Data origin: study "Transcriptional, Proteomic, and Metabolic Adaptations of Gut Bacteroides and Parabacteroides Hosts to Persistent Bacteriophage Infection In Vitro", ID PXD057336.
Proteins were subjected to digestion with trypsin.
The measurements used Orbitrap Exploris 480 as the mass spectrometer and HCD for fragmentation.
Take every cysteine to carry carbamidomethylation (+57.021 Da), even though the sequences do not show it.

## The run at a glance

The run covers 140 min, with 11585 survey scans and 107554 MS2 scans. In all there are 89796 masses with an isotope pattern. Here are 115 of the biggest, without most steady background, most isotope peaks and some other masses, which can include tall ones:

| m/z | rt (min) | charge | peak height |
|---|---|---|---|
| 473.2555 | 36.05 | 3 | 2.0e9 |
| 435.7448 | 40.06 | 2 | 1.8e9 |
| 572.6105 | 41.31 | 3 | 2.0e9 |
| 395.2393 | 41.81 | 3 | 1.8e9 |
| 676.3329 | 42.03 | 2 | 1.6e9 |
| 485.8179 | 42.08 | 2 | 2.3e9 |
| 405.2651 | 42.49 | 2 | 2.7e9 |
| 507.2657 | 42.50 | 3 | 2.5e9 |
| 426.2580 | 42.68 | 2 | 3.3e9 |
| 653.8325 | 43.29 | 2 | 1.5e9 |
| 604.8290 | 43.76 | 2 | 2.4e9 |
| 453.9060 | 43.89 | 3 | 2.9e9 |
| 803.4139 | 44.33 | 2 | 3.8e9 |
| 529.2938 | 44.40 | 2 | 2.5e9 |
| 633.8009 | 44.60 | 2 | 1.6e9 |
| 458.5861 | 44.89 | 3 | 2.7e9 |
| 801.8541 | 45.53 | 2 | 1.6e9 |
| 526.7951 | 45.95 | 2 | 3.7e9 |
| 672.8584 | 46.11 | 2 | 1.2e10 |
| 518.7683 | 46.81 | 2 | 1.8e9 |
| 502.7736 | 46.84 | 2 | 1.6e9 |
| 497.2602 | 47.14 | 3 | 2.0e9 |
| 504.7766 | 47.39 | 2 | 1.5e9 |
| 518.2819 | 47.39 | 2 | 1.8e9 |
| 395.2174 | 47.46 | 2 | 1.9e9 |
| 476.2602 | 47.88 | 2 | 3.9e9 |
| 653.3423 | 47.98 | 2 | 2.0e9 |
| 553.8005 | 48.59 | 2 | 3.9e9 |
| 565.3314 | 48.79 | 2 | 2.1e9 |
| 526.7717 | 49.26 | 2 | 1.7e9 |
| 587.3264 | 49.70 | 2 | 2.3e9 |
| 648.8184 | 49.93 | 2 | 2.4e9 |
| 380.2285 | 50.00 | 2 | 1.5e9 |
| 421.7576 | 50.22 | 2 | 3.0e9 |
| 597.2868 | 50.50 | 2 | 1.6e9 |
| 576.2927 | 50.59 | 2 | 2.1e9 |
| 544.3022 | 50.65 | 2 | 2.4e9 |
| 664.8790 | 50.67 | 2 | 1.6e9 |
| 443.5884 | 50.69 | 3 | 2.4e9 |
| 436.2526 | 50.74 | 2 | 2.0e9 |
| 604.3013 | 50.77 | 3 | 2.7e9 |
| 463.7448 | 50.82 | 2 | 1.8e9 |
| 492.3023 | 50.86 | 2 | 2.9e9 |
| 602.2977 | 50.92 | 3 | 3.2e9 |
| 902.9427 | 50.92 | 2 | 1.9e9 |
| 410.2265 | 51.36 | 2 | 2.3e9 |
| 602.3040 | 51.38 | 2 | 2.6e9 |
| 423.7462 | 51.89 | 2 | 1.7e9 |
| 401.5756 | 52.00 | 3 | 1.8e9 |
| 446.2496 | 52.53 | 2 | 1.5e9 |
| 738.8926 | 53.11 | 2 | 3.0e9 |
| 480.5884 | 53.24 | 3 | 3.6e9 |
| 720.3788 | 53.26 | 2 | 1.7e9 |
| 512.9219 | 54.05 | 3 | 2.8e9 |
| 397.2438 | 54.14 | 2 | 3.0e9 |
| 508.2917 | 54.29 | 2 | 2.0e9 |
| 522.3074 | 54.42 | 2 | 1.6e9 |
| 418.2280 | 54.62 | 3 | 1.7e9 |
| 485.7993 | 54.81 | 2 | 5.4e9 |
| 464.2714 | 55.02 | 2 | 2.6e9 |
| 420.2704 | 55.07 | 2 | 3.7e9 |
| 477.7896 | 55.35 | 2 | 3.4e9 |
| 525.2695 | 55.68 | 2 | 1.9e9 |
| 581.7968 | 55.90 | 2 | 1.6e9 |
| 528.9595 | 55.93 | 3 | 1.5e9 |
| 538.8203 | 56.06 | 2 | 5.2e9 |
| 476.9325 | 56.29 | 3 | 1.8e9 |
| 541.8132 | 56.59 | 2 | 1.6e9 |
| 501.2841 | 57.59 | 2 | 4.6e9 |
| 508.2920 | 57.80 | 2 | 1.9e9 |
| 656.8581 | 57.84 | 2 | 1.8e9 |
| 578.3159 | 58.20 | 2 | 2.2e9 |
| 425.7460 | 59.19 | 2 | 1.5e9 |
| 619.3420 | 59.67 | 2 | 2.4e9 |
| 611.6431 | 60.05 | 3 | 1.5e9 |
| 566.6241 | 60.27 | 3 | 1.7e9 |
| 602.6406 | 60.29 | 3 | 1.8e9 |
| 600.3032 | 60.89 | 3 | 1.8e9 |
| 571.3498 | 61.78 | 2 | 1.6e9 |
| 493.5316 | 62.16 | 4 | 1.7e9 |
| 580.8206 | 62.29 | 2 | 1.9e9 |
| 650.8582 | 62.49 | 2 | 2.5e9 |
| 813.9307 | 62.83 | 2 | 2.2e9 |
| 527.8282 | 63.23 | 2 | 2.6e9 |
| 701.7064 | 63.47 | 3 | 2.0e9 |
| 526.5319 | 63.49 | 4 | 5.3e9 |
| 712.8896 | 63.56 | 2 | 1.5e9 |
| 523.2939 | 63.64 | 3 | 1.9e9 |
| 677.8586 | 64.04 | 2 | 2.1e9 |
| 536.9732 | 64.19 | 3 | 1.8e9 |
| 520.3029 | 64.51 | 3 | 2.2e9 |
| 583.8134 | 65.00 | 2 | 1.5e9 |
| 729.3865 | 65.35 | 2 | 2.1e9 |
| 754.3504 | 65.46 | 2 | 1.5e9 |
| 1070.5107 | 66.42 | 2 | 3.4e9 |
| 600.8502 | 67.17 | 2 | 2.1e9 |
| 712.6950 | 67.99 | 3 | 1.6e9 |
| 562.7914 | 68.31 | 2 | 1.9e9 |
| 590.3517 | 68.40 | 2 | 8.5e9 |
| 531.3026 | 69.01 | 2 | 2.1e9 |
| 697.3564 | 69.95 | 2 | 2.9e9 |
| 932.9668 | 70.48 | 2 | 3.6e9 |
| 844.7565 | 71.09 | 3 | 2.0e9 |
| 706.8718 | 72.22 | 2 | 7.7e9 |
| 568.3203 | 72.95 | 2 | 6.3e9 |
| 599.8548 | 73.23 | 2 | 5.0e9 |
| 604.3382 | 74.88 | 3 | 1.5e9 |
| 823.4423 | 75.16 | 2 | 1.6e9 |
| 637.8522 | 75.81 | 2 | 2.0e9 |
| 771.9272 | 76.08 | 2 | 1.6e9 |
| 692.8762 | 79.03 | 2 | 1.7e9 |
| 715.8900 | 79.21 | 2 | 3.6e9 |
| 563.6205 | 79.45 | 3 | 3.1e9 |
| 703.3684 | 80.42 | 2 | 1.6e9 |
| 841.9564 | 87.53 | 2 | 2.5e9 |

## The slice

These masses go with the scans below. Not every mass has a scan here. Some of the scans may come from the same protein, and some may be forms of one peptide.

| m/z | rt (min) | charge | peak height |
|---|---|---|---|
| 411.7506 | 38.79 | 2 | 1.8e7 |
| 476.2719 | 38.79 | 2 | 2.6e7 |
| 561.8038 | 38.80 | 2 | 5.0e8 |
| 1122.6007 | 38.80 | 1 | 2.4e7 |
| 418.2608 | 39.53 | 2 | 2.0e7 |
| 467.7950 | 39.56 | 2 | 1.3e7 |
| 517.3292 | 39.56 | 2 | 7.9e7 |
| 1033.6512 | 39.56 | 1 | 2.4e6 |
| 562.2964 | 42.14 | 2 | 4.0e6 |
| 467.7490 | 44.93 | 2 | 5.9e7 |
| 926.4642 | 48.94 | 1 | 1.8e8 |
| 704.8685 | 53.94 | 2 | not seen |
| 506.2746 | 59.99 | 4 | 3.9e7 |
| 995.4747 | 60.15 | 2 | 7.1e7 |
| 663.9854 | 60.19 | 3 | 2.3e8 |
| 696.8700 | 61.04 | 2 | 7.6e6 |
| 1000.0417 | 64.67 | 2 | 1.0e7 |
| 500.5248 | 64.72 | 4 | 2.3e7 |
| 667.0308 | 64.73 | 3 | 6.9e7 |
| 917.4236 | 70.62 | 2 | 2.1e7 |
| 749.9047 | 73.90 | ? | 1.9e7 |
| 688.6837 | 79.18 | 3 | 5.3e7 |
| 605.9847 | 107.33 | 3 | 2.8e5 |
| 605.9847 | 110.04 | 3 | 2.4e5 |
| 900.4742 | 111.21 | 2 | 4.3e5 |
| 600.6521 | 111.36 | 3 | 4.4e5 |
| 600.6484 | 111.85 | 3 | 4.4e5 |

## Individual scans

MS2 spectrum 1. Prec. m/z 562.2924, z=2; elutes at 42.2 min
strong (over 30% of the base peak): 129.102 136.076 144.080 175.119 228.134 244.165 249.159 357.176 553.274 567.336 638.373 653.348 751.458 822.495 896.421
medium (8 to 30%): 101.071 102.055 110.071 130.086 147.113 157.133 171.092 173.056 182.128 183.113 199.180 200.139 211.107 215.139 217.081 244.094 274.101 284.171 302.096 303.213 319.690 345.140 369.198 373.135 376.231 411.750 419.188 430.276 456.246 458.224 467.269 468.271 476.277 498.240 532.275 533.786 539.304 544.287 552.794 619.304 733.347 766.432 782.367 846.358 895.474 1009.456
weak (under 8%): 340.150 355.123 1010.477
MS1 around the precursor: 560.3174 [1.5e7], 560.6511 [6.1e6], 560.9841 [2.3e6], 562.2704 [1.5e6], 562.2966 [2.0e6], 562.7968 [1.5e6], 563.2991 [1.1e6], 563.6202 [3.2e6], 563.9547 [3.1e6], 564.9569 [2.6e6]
Candidates, best first: {"GN(+0.98)EAIAHAAIR": 0.99}
Fragment annotation: 175.119 = y1, 430.276 = y4, 567.336 = y5, 284.171 = y5^2+, 638.373 = y6, 319.690 = y6^2+, 751.458 = y7, 376.231 = y7^2+, 822.495 = y8, 411.750 = y8^2+, 476.277 = y9^2+, 533.786 = y10^2+, 173.056 = b2, 302.096 = b3, 373.135 = b4, 467.269 = y9-H2O^2+, 355.123 = b4-H2O, 274.101 = a3, 345.140 = a4, 102.055 = Imm-E, 110.071 = Imm-H

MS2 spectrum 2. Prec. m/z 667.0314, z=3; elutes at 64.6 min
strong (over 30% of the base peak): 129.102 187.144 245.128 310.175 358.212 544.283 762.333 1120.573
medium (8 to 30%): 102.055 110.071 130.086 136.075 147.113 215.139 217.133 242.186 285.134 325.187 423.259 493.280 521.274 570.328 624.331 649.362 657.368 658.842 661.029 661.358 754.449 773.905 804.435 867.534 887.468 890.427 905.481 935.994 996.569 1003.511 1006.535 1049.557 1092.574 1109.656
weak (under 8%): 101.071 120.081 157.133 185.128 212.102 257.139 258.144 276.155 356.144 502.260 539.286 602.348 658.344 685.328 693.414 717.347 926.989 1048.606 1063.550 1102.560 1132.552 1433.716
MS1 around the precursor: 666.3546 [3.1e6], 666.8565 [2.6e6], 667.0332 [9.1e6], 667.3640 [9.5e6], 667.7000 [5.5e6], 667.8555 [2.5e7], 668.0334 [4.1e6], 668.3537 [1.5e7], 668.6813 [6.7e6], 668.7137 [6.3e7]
Candidates, best first: {"KPNIITSLELKPEEMEK": 0.99}
Fragment annotation: 147.113 = y1, 276.155 = y2, 762.333 = y6, 890.427 = y7, 1003.511 = y8, 502.260 = y8^2+, 1132.552 = y9, 1433.716 = y12, 773.905 = y13^2+, 887.468 = y15^2+, 935.994 = y16^2+, 624.331 = y16^3+, 754.449 = b7, 867.534 = b8, 996.569 = b9, 1109.656 = b10, 926.989 = b16^2+, 129.102 = y1-H2O, 130.086 = y1-NH3, 258.144 = y2-H2O, 661.029 = parent-H2O^3+, 661.358 = parent-NH3^3+, 325.187 = PNI internal, 356.144 = PEE internal, 102.055 = Imm-E
Further peaks fit a co-eluting peptide: TIGGTTFLPGTNR (2+), giving 215.139 = b2, 544.283 = y5, 657.368 = y6, 804.435 = y7, 905.481 = y8, 1006.535 = y9, 1063.550 = y10, 1120.573 = y11

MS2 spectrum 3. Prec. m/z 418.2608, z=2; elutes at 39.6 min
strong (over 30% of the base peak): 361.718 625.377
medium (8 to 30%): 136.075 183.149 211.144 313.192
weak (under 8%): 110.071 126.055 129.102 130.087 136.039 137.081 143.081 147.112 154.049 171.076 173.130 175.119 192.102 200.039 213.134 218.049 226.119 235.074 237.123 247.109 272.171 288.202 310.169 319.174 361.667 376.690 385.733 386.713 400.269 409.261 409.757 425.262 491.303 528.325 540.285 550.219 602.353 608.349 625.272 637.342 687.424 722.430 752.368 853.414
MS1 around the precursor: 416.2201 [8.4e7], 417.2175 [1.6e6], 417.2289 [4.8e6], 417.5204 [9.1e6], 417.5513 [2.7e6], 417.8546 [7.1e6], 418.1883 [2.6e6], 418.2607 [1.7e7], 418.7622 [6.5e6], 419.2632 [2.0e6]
Candidates, best first: {"LPPQKPR": 0.99}
Fragment annotation: 175.119 = y1, 272.171 = y2, 400.269 = y3, 528.325 = y4, 625.377 = y5, 313.192 = y5^2+, 722.430 = y6, 361.718 = y6^2+, 211.144 = b2, 608.349 = y5-NH3, 183.149 = a2, 226.119 = PQ internal

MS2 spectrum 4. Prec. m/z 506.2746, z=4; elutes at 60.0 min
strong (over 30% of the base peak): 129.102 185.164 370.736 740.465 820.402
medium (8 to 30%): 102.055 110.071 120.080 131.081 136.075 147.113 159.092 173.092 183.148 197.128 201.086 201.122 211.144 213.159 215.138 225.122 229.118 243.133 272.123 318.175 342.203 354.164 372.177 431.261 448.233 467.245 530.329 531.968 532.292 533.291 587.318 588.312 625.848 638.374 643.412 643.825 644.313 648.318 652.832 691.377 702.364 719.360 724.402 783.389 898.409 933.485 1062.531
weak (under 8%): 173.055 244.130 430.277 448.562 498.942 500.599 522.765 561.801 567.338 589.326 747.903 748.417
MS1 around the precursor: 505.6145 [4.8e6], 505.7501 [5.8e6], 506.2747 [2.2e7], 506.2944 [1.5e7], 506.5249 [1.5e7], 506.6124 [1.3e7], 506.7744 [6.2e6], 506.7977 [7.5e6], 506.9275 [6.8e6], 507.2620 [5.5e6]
Compared with scan 1, this peptide measures about 898.50 Da heavier. Recurring here: scan 1's y4, y5 and y6.
Candidates, best first: {"AEEVVLMKGNEAIAHAAIR": 0.99}
Fragment annotation: 430.277 = y4, 567.338 = y5, 638.374 = y6, 533.291 = y10^2+, 561.801 = y11^2+, 625.848 = y12^2+, 691.377 = y13^2+, 747.903 = y14^2+, 498.942 = y14^3+, 531.968 = y15^3+, 201.086 = b2, 719.360 = b14-H2O^2+, 173.092 = a2, 102.055 = Imm-E, 110.071 = Imm-H
Further peaks fit a co-eluting peptide: IVELELTADEKEK (3+), giving 147.113 = y1, 213.159 = b2, 342.203 = b3, 648.318 = y5, 820.402 = y7, 933.485 = y8, 1062.531 = y9

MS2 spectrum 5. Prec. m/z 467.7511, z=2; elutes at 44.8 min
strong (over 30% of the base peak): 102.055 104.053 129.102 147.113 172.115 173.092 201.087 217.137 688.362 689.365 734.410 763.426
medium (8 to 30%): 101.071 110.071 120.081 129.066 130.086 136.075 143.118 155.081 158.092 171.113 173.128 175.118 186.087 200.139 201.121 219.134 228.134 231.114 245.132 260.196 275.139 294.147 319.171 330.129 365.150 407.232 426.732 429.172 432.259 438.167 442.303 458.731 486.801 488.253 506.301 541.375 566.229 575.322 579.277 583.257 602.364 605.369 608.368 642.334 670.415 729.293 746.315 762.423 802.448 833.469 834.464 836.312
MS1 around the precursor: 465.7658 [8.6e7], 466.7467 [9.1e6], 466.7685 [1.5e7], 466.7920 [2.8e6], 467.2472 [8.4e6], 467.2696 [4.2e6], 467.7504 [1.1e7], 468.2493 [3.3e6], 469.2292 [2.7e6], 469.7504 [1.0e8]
Candidates, best first: {"AEEVVLM(+15.99)K": 0.99}
Fragment annotation: 147.113 = y1, 294.147 = y2, 407.232 = y3, 506.301 = y4, 605.369 = y5, 734.410 = y6, 201.087 = b2, 330.129 = b3, 129.102 = y1-H2O, 130.086 = y1-NH3, 442.303 = y4-CH4SO, 670.415 = y6-CH4SO, 173.092 = a2, 102.055 = Imm-E, 104.053 = Imm-M

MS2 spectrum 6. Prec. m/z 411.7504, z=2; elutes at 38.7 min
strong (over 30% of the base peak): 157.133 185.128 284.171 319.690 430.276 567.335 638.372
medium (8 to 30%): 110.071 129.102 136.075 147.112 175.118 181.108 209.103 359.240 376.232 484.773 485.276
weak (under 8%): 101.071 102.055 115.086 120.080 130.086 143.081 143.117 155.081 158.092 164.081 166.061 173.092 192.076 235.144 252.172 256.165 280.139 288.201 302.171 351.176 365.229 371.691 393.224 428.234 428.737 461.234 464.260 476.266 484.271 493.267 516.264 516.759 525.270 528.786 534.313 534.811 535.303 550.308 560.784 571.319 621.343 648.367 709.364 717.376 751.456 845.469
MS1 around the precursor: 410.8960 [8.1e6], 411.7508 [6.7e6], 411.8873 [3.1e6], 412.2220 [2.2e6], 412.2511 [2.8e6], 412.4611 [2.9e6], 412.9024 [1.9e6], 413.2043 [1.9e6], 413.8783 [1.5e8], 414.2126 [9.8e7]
Compared with scan 4, the neutral mass is about 1199.58 Da lighter. The peaks in common include scan 4's y4, y5 and y6.
Candidates, best first: {"AIAHAAIR": 0.99}
Fragment annotation: 175.118 = y1, 288.201 = y2, 359.240 = y3, 430.276 = y4, 567.335 = y5, 284.171 = y5^2+, 638.372 = y6, 319.690 = y6^2+, 751.456 = y7, 376.232 = y7^2+, 185.128 = b2, 256.165 = b3, 393.224 = b4, 464.260 = b5, 535.303 = b6, 158.092 = y1-NH3, 550.308 = y5-NH3, 621.343 = y6-NH3, 157.133 = a2, 365.229 = a4, 115.086 = AA-CO internal, 143.081 = AA internal, 181.108 = AH-CO internal, 209.103 = AH internal, 280.139 = AHA internal, 351.176 = AHAA internal, 110.071 = Imm-H

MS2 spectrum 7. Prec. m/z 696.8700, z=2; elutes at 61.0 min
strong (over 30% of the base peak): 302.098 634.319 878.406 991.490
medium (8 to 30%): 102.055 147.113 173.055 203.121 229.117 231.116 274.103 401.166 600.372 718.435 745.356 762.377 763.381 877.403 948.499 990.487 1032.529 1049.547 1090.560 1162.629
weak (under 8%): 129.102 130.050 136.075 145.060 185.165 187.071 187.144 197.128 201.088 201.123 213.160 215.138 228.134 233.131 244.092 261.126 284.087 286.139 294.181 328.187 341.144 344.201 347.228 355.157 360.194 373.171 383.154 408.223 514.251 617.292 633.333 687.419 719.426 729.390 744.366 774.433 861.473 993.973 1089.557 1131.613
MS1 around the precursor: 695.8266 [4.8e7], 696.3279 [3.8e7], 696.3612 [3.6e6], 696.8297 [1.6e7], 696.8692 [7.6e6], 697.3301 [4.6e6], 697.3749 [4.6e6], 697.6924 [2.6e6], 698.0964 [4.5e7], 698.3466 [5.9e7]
Candidates, best first: {"MVLTSSSSPGVSLK": 0.99}
Fragment annotation: 147.113 = y1, 347.228 = y3, 600.372 = y6, 774.433 = y8, 861.473 = y9, 948.499 = y10, 1049.547 = y11, 1162.629 = y12, 231.116 = b2, 344.201 = b3, 129.102 = y1-H2O, 1032.529 = y11-NH3, 203.121 = a2
Further peaks fit a co-eluting peptide: DGEVLDQPENFK (2+), giving 173.055 = b2, 294.181 = y2, 302.098 = b3, 401.166 = b4, 408.223 = y3, 514.251 = b5, 634.319 = y5, 762.377 = y6, 877.403 = y7, 990.487 = y8, 1089.557 = y9

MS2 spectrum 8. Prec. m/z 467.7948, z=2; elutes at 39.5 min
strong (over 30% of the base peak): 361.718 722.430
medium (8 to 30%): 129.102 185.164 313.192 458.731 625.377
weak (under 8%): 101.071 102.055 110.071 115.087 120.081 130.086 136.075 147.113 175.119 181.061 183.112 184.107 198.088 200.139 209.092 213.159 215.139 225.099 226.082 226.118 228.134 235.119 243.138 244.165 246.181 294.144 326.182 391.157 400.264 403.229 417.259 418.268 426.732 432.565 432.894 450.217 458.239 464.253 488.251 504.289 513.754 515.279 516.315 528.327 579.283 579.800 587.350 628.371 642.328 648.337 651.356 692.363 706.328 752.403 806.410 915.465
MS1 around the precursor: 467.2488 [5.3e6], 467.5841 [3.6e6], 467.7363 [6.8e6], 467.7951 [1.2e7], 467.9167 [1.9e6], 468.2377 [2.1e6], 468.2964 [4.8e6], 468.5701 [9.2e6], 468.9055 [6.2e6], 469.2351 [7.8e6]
Relative to scan 3, this peptide measures about 99.07 Da heavier. The two peak together, so the shorter may have broken off the longer in the ion source. Shared peaks include that scan's y1, y3, y4, y5, y5^2+, y6 and y6^2+.
Candidates, best first: {"VLPPQKPR": 0.99}
Fragment annotation: 175.119 = y1, 400.264 = y3, 528.327 = y4, 625.377 = y5, 313.192 = y5^2+, 722.430 = y6, 361.718 = y6^2+, 213.159 = b2, 185.164 = a2, 226.118 = PQ internal, 101.071 = Imm-Q

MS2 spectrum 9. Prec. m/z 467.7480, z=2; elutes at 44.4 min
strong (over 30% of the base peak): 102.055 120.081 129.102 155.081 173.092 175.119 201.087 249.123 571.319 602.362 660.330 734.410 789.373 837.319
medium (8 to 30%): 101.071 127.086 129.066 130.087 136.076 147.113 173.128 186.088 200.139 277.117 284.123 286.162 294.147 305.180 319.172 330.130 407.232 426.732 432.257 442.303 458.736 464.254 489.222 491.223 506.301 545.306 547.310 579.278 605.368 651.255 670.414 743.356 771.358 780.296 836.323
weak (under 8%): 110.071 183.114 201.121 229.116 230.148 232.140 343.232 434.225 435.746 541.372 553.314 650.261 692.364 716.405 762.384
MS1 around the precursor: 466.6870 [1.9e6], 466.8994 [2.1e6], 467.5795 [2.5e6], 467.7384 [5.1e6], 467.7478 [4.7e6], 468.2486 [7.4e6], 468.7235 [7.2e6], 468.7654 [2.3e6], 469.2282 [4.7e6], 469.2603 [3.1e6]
Same precursor as scan 5 and at about the same time. Recurring here: scan 5's b2, b3, y1, y2, y3, y4, y5 and y6.
Candidates, best first: {"AEEVVLM(+15.99)K": 0.99}
Fragment annotation: 147.113 = y1, 294.147 = y2, 407.232 = y3, 506.301 = y4, 605.368 = y5, 734.410 = y6, 201.087 = b2, 330.130 = b3, 129.102 = y1-H2O, 130.087 = y1-NH3, 230.148 = y2-CH4SO, 343.232 = y3-CH4SO, 442.303 = y4-CH4SO, 541.372 = y5-CH4SO, 670.414 = y6-CH4SO, 716.405 = y6-H2O, 173.092 = a2, 102.055 = Imm-E
Further peaks fit a co-eluting peptide: AGGM(+15.99)GLISGR (2+), giving 129.066 = b2, 175.119 = y1, 186.088 = b3, 232.140 = y2, 319.172 = y3, 432.257 = y4, 602.362 = y6

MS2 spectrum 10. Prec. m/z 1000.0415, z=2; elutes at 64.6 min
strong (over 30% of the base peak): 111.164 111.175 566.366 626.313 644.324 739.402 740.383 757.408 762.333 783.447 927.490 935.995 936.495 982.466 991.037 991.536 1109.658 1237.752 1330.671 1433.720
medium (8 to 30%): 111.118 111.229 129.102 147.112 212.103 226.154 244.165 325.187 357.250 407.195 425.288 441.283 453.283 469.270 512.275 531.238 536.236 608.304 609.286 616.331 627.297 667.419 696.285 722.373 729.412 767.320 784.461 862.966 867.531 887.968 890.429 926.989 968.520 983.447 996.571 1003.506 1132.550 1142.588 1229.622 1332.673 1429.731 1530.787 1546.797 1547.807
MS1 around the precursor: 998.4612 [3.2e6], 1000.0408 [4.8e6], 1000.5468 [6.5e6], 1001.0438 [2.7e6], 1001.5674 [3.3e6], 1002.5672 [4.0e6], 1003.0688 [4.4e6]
The same neutral mass as scan 2, at another charge and at about the same time. The peaks in common include scan 2's b16^2+, y1, y6, y7, y8, y9, y12 and y16^2+.
Candidates, best first: {"KPNIITSLELKPEEMEK": 0.99}
Fragment annotation: 147.112 = y1, 407.195 = y3, 536.236 = y4, 762.333 = y6, 890.429 = y7, 1003.506 = y8, 1132.550 = y9, 1332.673 = y11, 1433.720 = y12, 1546.797 = y13, 935.995 = y16^2+, 226.154 = b2, 453.283 = b4, 566.366 = b5, 667.419 = b6, 867.531 = b8, 996.571 = b9, 1109.658 = b10, 1237.752 = b11, 926.989 = b16^2+, 129.102 = y1-H2O, 927.490 = y16-NH3^2+, 425.288 = a4, 991.037 = parent-H2O^2+, 991.536 = parent-NH3^2+, 212.103 = PN internal, 325.187 = PNI internal, 936.495 = y16^2+ iso1, 1547.807 = y13 iso1

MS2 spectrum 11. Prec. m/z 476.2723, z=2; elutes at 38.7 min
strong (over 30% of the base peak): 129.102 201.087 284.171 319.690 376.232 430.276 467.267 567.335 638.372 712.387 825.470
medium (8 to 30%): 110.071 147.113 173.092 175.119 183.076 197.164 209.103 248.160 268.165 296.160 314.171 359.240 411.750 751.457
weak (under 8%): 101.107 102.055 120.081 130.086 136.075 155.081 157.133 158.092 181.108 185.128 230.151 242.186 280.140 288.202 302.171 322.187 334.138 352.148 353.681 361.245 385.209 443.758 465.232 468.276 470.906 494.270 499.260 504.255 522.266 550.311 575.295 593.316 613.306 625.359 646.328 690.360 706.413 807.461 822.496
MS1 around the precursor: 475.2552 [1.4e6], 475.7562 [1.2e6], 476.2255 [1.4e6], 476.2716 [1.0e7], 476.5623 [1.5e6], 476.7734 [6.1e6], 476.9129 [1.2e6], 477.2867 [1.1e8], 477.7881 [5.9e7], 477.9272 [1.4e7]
Against scan 6, the neutral mass is about 129.04 Da heavier. The two peak together, so the shorter may have broken off the longer in the ion source. Shared peaks include that scan's y3, y4, y5, y5^2+, y6, y6^2+, y7 and y7^2+. Moved by the same mass: that scan's b2 to 314.171 (b3 here), b3 to 385.209 (b4 here), b4 to 522.266 (b5 here).
Candidates, best first: {"EAIAHAAIR": 0.99}
Fragment annotation: 175.119 = y1, 288.202 = y2, 359.240 = y3, 430.276 = y4, 567.335 = y5, 284.171 = y5^2+, 638.372 = y6, 319.690 = y6^2+, 751.457 = y7, 376.232 = y7^2+, 822.496 = y8, 411.750 = y8^2+, 201.087 = b2, 314.171 = b3, 385.209 = b4, 522.266 = b5, 158.092 = y1-NH3, 550.311 = y5-NH3, 183.076 = b2-H2O, 296.160 = b3-H2O, 504.255 = b5-H2O, 575.295 = b6-H2O, 646.328 = b7-H2O, 102.055 = a1, 173.092 = a2, 494.270 = a5, 467.267 = parent-H2O^2+, 157.133 = AI-CO internal, 181.108 = AH-CO internal, 185.128 = AI internal, 209.103 = AH internal, 280.140 = AHA internal, 322.187 = IAH internal, 110.071 = Imm-H

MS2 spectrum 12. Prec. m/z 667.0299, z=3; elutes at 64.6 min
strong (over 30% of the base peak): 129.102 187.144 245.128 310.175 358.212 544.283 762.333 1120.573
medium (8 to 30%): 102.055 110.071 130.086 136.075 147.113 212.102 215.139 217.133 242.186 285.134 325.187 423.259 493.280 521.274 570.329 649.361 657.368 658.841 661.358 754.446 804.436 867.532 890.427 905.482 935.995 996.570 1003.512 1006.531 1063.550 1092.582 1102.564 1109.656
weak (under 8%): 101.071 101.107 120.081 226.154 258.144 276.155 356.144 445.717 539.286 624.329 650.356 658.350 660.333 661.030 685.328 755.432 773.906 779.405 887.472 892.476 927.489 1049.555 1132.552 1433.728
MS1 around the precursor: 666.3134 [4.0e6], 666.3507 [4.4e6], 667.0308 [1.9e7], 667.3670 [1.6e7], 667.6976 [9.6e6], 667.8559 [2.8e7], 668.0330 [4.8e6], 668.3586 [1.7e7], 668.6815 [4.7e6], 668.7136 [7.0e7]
Same neutral mass as scan 10, at another charge and at about the same time. The peaks in common include scan 10's b10, y1, y6, y7, y8, y9, y12 and y16^2+.
Candidates, best first: {"KPNIITSLELKPEEMEK": 0.99}
Fragment annotation: 147.113 = y1, 276.155 = y2, 762.333 = y6, 890.427 = y7, 445.717 = y7^2+, 1003.512 = y8, 1132.552 = y9, 1433.728 = y12, 773.906 = y13^2+, 887.472 = y15^2+, 935.995 = y16^2+, 624.329 = y16^3+, 226.154 = b2, 754.446 = b7, 867.532 = b8, 996.570 = b9, 1109.656 = b10, 129.102 = y1-H2O, 130.086 = y1-NH3, 258.144 = y2-H2O, 927.489 = y16-NH3^2+, 101.107 = a1, 661.030 = parent-H2O^3+, 661.358 = parent-NH3^3+, 325.187 = PNI internal, 356.144 = PEE internal, 102.055 = Imm-E
Further peaks fit a co-eluting peptide: TIGGTTFLPGTNR (2+), giving 215.139 = b2, 544.283 = y5, 657.368 = y6, 804.436 = y7, 905.482 = y8, 1006.531 = y9, 1063.550 = y10, 1120.573 = y11

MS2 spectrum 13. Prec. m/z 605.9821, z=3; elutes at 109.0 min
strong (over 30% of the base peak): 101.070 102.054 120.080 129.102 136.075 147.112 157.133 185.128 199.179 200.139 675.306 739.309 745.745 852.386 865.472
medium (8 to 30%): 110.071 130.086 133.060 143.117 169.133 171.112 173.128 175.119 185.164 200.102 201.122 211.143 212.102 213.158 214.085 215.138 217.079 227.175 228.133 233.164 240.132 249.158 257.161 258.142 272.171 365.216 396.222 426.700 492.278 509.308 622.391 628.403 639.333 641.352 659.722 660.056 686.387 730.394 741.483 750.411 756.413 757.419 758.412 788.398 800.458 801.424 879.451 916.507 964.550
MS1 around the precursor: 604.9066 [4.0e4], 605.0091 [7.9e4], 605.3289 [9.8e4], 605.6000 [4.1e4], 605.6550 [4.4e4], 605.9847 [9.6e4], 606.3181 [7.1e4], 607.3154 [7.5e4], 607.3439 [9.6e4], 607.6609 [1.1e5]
Candidates, best first: {"NPAIILADGVIGQM(+15.99)MEK": 0.60, "NPAIILADGVIGQMM(+15.99)EK": 0.35}
Localization is not certain.
Fragment annotation (top candidate): 147.112 = y1, 739.309 = y6, 852.386 = y7, 426.700 = y7^2+, 212.102 = b2, 396.222 = b4, 509.308 = b5, 622.391 = b6, 865.472 = b9, 964.550 = b10, 129.102 = y1-H2O, 130.086 = y1-NH3, 258.142 = y2-H2O, 675.306 = y6-CH4SO, 788.398 = y7-CH4SO, 492.278 = b5-NH3, 101.070 = Imm-Q, 102.054 = Imm-E

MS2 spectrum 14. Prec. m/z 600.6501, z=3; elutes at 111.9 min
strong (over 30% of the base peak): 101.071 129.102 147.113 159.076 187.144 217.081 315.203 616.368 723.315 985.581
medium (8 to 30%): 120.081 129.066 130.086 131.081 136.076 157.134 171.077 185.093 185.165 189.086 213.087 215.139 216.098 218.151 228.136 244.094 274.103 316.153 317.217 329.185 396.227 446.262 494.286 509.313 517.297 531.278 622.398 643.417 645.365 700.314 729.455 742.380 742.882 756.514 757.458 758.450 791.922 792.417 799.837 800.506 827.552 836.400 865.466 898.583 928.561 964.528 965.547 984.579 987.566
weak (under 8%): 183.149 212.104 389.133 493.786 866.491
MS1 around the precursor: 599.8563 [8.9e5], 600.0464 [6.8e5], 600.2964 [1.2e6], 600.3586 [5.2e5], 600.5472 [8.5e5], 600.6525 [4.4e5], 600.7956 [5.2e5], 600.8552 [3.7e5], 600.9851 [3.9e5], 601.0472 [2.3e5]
Candidates, best first: {"NPAIILADGVIGQMMEK": 0.90}
Fragment annotation: 147.113 = y1, 723.315 = y6, 836.400 = y7, 212.104 = b2, 396.227 = b4, 509.313 = b5, 622.398 = b6, 865.466 = b9, 964.528 = b10, 129.102 = y1-H2O, 130.086 = y1-NH3, 101.071 = Imm-Q

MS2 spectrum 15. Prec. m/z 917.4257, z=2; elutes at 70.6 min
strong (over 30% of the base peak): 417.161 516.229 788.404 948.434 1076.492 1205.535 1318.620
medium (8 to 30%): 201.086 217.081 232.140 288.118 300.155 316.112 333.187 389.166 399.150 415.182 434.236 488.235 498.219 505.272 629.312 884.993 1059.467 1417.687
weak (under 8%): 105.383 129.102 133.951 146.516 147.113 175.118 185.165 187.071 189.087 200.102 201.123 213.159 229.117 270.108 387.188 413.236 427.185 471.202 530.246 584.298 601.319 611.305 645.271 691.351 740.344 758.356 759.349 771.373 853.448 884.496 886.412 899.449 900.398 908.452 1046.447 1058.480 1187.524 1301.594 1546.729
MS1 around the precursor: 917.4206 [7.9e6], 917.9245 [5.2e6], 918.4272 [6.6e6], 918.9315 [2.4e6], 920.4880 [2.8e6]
Candidates, best first: {"TDAEVIEQCPWATTGR": 0.99}
Fragment annotation: 175.118 = y1, 232.140 = y2, 333.187 = y3, 434.236 = y4, 505.272 = y5, 691.351 = y6, 788.404 = y7, 948.434 = y8, 1076.492 = y9, 1205.535 = y10, 1318.620 = y11, 1417.687 = y12, 1546.729 = y13, 217.081 = b2, 288.118 = b3, 417.161 = b4, 516.229 = b5, 629.312 = b6, 758.356 = b7, 886.412 = b8, 1046.447 = b9, 771.373 = y7-NH3, 1058.480 = y9-H2O, 1059.467 = y9-NH3, 1187.524 = y10-H2O, 1301.594 = y11-NH3, 270.108 = b3-H2O, 399.150 = b4-H2O, 498.219 = b5-H2O, 611.305 = b6-H2O, 740.344 = b7-H2O, 189.087 = a2, 389.166 = a4, 488.235 = a5, 601.319 = a6, 185.165 = VI-CO internal, 187.071 = DA internal, 201.086 = AE internal, 201.123 = EV-CO internal, 213.159 = VI internal, 229.117 = EV internal, 300.155 = AEV internal, 316.112 = DAE internal, 413.236 = AEVI internal, 415.182 = DAEV internal

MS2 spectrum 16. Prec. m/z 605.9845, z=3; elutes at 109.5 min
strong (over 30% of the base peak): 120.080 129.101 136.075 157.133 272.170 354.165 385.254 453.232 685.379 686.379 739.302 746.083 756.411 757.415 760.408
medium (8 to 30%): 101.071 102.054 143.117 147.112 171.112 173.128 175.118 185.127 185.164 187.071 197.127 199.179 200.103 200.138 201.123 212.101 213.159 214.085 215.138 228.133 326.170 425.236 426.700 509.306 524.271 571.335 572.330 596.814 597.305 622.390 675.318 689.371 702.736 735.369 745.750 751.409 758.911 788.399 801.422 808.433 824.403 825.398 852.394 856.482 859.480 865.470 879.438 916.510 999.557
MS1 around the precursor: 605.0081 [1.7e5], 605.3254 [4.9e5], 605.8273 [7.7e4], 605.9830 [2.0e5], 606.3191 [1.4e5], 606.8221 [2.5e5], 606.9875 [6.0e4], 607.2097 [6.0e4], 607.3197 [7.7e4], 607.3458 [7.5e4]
Candidates, best first: {"NPAIILADGVIGQM(+15.99)MEK": 0.45, "NPAIILADGVIGQMM(+15.99)EK": 0.45}
Localization is not certain.
Fragment annotation (top candidate): 147.112 = y1, 739.302 = y6, 852.394 = y7, 426.700 = y7^2+, 212.101 = b2, 509.306 = b5, 622.390 = b6, 865.470 = b9, 129.101 = y1-H2O, 101.071 = Imm-Q, 102.054 = Imm-E

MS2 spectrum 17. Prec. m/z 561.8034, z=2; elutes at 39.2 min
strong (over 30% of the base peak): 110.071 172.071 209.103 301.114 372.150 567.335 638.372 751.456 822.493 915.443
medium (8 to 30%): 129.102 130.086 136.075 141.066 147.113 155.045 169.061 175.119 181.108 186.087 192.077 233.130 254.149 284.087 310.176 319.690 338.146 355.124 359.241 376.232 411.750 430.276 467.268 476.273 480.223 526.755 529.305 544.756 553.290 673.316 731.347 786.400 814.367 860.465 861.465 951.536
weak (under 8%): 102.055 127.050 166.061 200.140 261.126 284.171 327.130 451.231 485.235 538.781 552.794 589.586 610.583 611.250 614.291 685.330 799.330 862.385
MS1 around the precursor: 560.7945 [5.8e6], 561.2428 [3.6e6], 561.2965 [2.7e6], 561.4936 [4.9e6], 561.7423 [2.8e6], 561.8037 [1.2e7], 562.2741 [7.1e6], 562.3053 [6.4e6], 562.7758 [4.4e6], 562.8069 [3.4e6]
Relative to scan 1, the neutral mass is about 0.98 Da lighter. Shared peaks include scan 1's y5^2+, y6, y6^2+, y7, y7^2+, y8, y8^2+ and y9^2+. Moved by the same mass: scan 1's b2 to 172.071, b3 to 301.114, b4 to 372.150.
Candidates, best first: {"GNEAIAHAAIR": 0.99}
Fragment annotation: 175.119 = y1, 359.241 = y3, 430.276 = y4, 567.335 = y5, 284.171 = y5^2+, 638.372 = y6, 319.690 = y6^2+, 751.456 = y7, 376.232 = y7^2+, 822.493 = y8, 411.750 = y8^2+, 951.536 = y9, 476.273 = y9^2+, 172.071 = b2, 301.114 = b3, 372.150 = b4, 485.235 = b5, 467.268 = y9-H2O^2+, 155.045 = b2-NH3, 284.087 = b3-NH3, 355.124 = b4-NH3, 552.794 = parent-H2O^2+, 553.290 = parent-NH3^2+, 102.055 = Imm-E, 110.071 = Imm-H
Further peaks fit a co-eluting peptide: AHEIYAEYK (2+), giving 147.113 = y1, 209.103 = b2, 310.176 = y2, 338.146 = b3, 451.231 = b4, 614.291 = b5, 673.316 = y5, 685.330 = b6, 786.400 = y6, 814.367 = b7, 915.443 = y7

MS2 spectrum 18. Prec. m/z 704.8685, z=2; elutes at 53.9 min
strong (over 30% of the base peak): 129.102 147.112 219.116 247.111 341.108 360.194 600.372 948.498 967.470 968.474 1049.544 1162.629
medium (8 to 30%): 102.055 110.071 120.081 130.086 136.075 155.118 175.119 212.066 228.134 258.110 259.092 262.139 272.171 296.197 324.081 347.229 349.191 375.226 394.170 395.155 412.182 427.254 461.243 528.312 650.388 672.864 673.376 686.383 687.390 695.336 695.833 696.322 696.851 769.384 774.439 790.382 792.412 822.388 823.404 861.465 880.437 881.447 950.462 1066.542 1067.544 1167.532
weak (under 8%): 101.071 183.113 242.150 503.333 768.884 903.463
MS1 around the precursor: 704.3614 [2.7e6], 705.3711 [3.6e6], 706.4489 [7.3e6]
Against scan 7, the neutral mass is about 16.00 Da heavier. The peaks in common include scan 7's y1, y3, y6, y8, y9, y10, y11 and y12. Shifted by that mass: that scan's b2 to 247.111, b3 to 360.194.
Candidates, best first: {"M(+15.99)VLTSSSSPGVSLK": 0.99}
Fragment annotation: 147.112 = y1, 347.229 = y3, 600.372 = y6, 774.439 = y8, 861.465 = y9, 948.498 = y10, 1049.544 = y11, 1162.629 = y12, 247.111 = b2, 360.194 = b3, 461.243 = b4, 129.102 = y1-H2O, 130.086 = y1-NH3, 183.113 = b2-CH4SO, 296.197 = b3-CH4SO, 219.116 = a2

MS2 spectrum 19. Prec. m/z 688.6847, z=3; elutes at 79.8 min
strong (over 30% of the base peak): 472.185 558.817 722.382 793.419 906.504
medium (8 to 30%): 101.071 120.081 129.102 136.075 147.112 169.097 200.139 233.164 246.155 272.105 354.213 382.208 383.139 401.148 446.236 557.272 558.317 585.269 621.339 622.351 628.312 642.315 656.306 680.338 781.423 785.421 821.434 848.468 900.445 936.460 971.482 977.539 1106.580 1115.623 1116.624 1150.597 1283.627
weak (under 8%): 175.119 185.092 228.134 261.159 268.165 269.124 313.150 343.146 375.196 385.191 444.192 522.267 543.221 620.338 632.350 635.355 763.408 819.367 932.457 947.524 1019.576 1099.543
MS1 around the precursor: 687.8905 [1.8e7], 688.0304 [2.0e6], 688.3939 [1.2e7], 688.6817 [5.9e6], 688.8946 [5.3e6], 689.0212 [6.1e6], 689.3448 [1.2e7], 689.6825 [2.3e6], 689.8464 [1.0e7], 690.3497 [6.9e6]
Candidates, best first: {"GGPGLGTIQPSQADYFQTVK": 0.90}
Fragment annotation: 147.112 = y1, 622.351 = y5, 785.421 = y6, 900.445 = y7, 971.482 = y8, 1099.543 = y9, 1283.627 = y11, 642.315 = y11^2+, 269.124 = b4, 382.208 = b5, 781.423 = b9, 129.102 = y1-H2O, 522.267 = b7-H2O, 635.355 = b8-H2O, 763.408 = b9-H2O, 354.213 = a5, 101.071 = Imm-Q, 120.081 = Imm-F, 136.075 = Imm-Y

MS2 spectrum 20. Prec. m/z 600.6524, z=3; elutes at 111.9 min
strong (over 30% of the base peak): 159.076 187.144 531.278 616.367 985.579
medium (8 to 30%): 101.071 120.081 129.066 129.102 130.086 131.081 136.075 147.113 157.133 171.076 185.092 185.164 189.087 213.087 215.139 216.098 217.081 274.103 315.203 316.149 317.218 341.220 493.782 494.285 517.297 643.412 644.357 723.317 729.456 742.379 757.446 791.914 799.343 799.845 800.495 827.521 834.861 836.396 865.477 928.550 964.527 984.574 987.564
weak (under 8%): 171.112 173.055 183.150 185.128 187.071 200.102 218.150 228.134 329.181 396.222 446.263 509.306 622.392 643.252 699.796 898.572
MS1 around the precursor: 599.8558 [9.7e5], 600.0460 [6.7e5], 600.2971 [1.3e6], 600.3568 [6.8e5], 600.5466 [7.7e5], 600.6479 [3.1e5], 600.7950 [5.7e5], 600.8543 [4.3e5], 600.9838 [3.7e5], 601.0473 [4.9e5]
The same precursor as scan 14 and at about the same time. The peaks in common include scan 14's b4, b5, b6, b9, y1, y6 and y7.
Candidates, best first: {"NPAIILADGVIGQMMEK": 0.90}
Fragment annotation: 147.113 = y1, 723.317 = y6, 836.396 = y7, 396.222 = b4, 509.306 = b5, 622.392 = b6, 865.477 = b9, 129.102 = y1-H2O, 130.086 = y1-NH3, 101.071 = Imm-Q
Further peaks fit a co-eluting peptide: TIGGIIIPDTAK (2+), giving 215.139 = b2, 218.150 = y2, 329.181 = b4, 531.278 = y5, 644.357 = y6, 757.446 = y7, 984.574 = y10

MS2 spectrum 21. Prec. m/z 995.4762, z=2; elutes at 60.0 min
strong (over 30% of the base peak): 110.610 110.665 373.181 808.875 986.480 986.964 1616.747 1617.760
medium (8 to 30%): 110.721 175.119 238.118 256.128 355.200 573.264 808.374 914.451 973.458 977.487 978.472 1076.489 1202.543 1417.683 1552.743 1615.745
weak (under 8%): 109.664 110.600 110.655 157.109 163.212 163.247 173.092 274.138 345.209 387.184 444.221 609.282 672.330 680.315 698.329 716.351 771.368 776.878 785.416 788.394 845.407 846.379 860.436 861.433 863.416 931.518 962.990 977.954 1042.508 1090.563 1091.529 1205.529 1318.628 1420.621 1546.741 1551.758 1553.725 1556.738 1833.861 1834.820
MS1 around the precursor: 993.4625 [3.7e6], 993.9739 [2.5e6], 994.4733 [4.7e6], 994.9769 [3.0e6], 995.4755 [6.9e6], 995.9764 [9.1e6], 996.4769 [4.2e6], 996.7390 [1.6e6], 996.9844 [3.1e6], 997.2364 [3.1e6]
Compared with scan 15, the neutral mass is about 156.10 Da heavier. Recurring here: that scan's y1, y7, y9, y10, y11, y12 and y13. Shifted by that mass: that scan's b2 to 373.181 (b3 here), b3 to 444.221 (b4 here), b4 to 573.264 (b5 here), b5 to 672.330 (b6 here), b6 to 785.416 (b7 here).
Candidates, best first: {"RTDAEVIEQCPWATTGR": 0.99}
Fragment annotation: 175.119 = y1, 788.394 = y7, 1076.489 = y9, 1205.529 = y10, 1318.628 = y11, 1417.683 = y12, 1546.741 = y13, 1617.760 = y14, 1833.861 = y16, 373.181 = b3, 444.221 = b4, 573.264 = b5, 672.330 = b6, 785.416 = b7, 914.451 = b8, 1042.508 = b9, 1202.543 = b10, 1556.738 = b13, 157.109 = y1-H2O, 771.368 = y7-NH3, 986.480 = parent-H2O^2+, 986.964 = parent-NH3^2+, 256.128 = ATT-H2O internal, 274.138 = ATT internal

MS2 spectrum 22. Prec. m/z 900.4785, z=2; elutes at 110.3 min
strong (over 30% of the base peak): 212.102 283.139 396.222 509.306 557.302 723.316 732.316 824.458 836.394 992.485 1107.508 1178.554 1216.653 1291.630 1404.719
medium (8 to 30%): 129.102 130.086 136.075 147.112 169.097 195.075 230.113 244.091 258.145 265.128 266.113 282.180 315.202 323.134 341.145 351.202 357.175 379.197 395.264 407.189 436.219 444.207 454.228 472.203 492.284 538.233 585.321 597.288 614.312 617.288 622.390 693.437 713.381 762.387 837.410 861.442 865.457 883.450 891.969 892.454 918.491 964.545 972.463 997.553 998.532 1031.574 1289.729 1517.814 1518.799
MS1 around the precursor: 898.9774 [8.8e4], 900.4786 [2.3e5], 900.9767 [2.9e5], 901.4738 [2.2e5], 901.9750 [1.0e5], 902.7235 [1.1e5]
The same neutral mass as scan 20, at another charge, but 2 min earlier. Recurring here: scan 20's b4, b5, b6, y1, y6 and y7.
Candidates, best first: {"NPAIILADGVIGQMMEK": 0.90}
Fragment annotation: 147.112 = y1, 407.189 = y3, 538.233 = y4, 723.316 = y6, 836.394 = y7, 992.485 = y9, 1107.508 = y10, 1178.554 = y11, 1291.630 = y12, 1404.719 = y13, 1517.814 = y14, 212.102 = b2, 283.139 = b3, 396.222 = b4, 509.306 = b5, 622.390 = b6, 693.437 = b7, 964.545 = b10, 129.102 = y1-H2O, 130.086 = y1-NH3, 258.145 = y2-H2O, 195.075 = b2-NH3, 265.128 = b3-H2O, 266.113 = b3-NH3, 379.197 = b4-NH3, 492.284 = b5-NH3, 891.969 = parent-NH3^2+, 169.097 = PA internal, 244.091 = ADG internal, 282.180 = PAI internal, 357.175 = LADG internal, 395.264 = PAII internal

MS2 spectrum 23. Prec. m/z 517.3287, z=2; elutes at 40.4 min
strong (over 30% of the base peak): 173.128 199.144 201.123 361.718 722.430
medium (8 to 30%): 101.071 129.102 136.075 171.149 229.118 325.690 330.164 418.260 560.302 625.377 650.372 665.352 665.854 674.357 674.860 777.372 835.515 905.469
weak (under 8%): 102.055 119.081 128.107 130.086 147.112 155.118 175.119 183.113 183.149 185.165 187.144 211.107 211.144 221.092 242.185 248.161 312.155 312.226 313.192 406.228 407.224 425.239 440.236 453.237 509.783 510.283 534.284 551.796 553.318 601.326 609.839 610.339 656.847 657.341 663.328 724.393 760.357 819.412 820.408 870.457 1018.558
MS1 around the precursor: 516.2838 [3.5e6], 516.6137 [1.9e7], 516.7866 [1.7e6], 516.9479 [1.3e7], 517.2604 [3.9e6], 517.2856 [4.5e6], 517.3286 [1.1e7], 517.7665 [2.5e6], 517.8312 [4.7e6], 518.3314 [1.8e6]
Against scan 8, this peptide measures about 99.07 Da heavier. The two peak together, so the shorter may have broken off the longer in the ion source. Shared peaks include scan 8's y1, y5, y5^2+, y6 and y6^2+. Moved by the same mass: that scan's b2 to 312.226 (b3 here).
Candidates, best first: {"VVLPPQKPR": 0.99}
Fragment annotation: 175.119 = y1, 625.377 = y5, 313.192 = y5^2+, 722.430 = y6, 361.718 = y6^2+, 835.515 = y7, 418.260 = y7^2+, 199.144 = b2, 312.226 = b3, 171.149 = a2, 101.071 = Imm-Q
Further peaks fit a co-eluting peptide: TVEVTLKNEQGTTK (3+), giving 147.112 = y1, 201.123 = b2, 248.161 = y2, 330.164 = b3, 406.228 = y4, 534.284 = y5, 663.328 = y6, 777.372 = y7, 905.469 = y8

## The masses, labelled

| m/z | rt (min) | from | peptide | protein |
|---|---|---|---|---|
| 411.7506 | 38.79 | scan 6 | AIAHAAIR | vorB |
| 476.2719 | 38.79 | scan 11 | EAIAHAAIR | vorB |
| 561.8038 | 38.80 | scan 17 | GNEAIAHAAIR | vorB |
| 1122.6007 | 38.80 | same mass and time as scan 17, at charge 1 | GNEAIAHAAIR | vorB |
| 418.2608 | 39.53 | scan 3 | LPPQKPR | vorB |
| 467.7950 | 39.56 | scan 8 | VLPPQKPR | vorB |
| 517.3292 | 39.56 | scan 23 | VVLPPQKPR | vorB |
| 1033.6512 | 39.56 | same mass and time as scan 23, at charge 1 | VVLPPQKPR | vorB |
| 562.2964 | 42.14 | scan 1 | GN(+0.98)EAIAHAAIR | vorB |
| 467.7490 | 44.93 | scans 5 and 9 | AEEVVLM(+15.99)K | vorB |
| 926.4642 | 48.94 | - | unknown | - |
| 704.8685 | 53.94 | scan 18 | M(+15.99)VLTSSSSPGVSLK | vorB |
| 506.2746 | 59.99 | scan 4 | AEEVVLMKGNEAIAHAAIR | vorB |
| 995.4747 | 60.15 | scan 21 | RTDAEVIEQCPWATTGR | vorB |
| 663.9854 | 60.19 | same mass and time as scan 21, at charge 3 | RTDAEVIEQCPWATTGR | vorB |
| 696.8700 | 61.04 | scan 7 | MVLTSSSSPGVSLK | vorB |
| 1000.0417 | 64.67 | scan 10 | KPNIITSLELKPEEMEK | vorB |
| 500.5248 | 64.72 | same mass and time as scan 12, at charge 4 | KPNIITSLELKPEEMEK | vorB |
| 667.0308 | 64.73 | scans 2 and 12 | KPNIITSLELKPEEMEK | vorB |
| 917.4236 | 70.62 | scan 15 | TDAEVIEQCPWATTGR | vorB |
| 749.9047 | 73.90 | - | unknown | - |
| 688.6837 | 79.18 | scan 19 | GGPGLGTIQPSQADYFQTVK | vorB |
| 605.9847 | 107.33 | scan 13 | NPAIILADGVIGQM(+15.99)MEK (site uncertain) | vorB |
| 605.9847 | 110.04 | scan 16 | NPAIILADGVIGQM(+15.99)MEK (site uncertain) | vorB |
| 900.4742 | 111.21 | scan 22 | NPAIILADGVIGQMMEK | vorB |
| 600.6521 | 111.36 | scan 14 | NPAIILADGVIGQMMEK | vorB |
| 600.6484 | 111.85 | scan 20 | NPAIILADGVIGQMMEK | vorB |

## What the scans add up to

- Scans 1, 2, 3, 4, 5, 6, 7, 8, 9, 10, 11, 12, 13, 14, 15, 16, 17, 18, 19, 20, 21, 22 and 23: 14 peptides of 3-methyl-2-oxobutanoate dehydrogenase subunit VorB (vorB, A0A3E4ILB0, Bacteroides intestinalis). These scans cover residues 2-20, 76-89, 111-130, 166-208 and 213-229 of its 361 residues.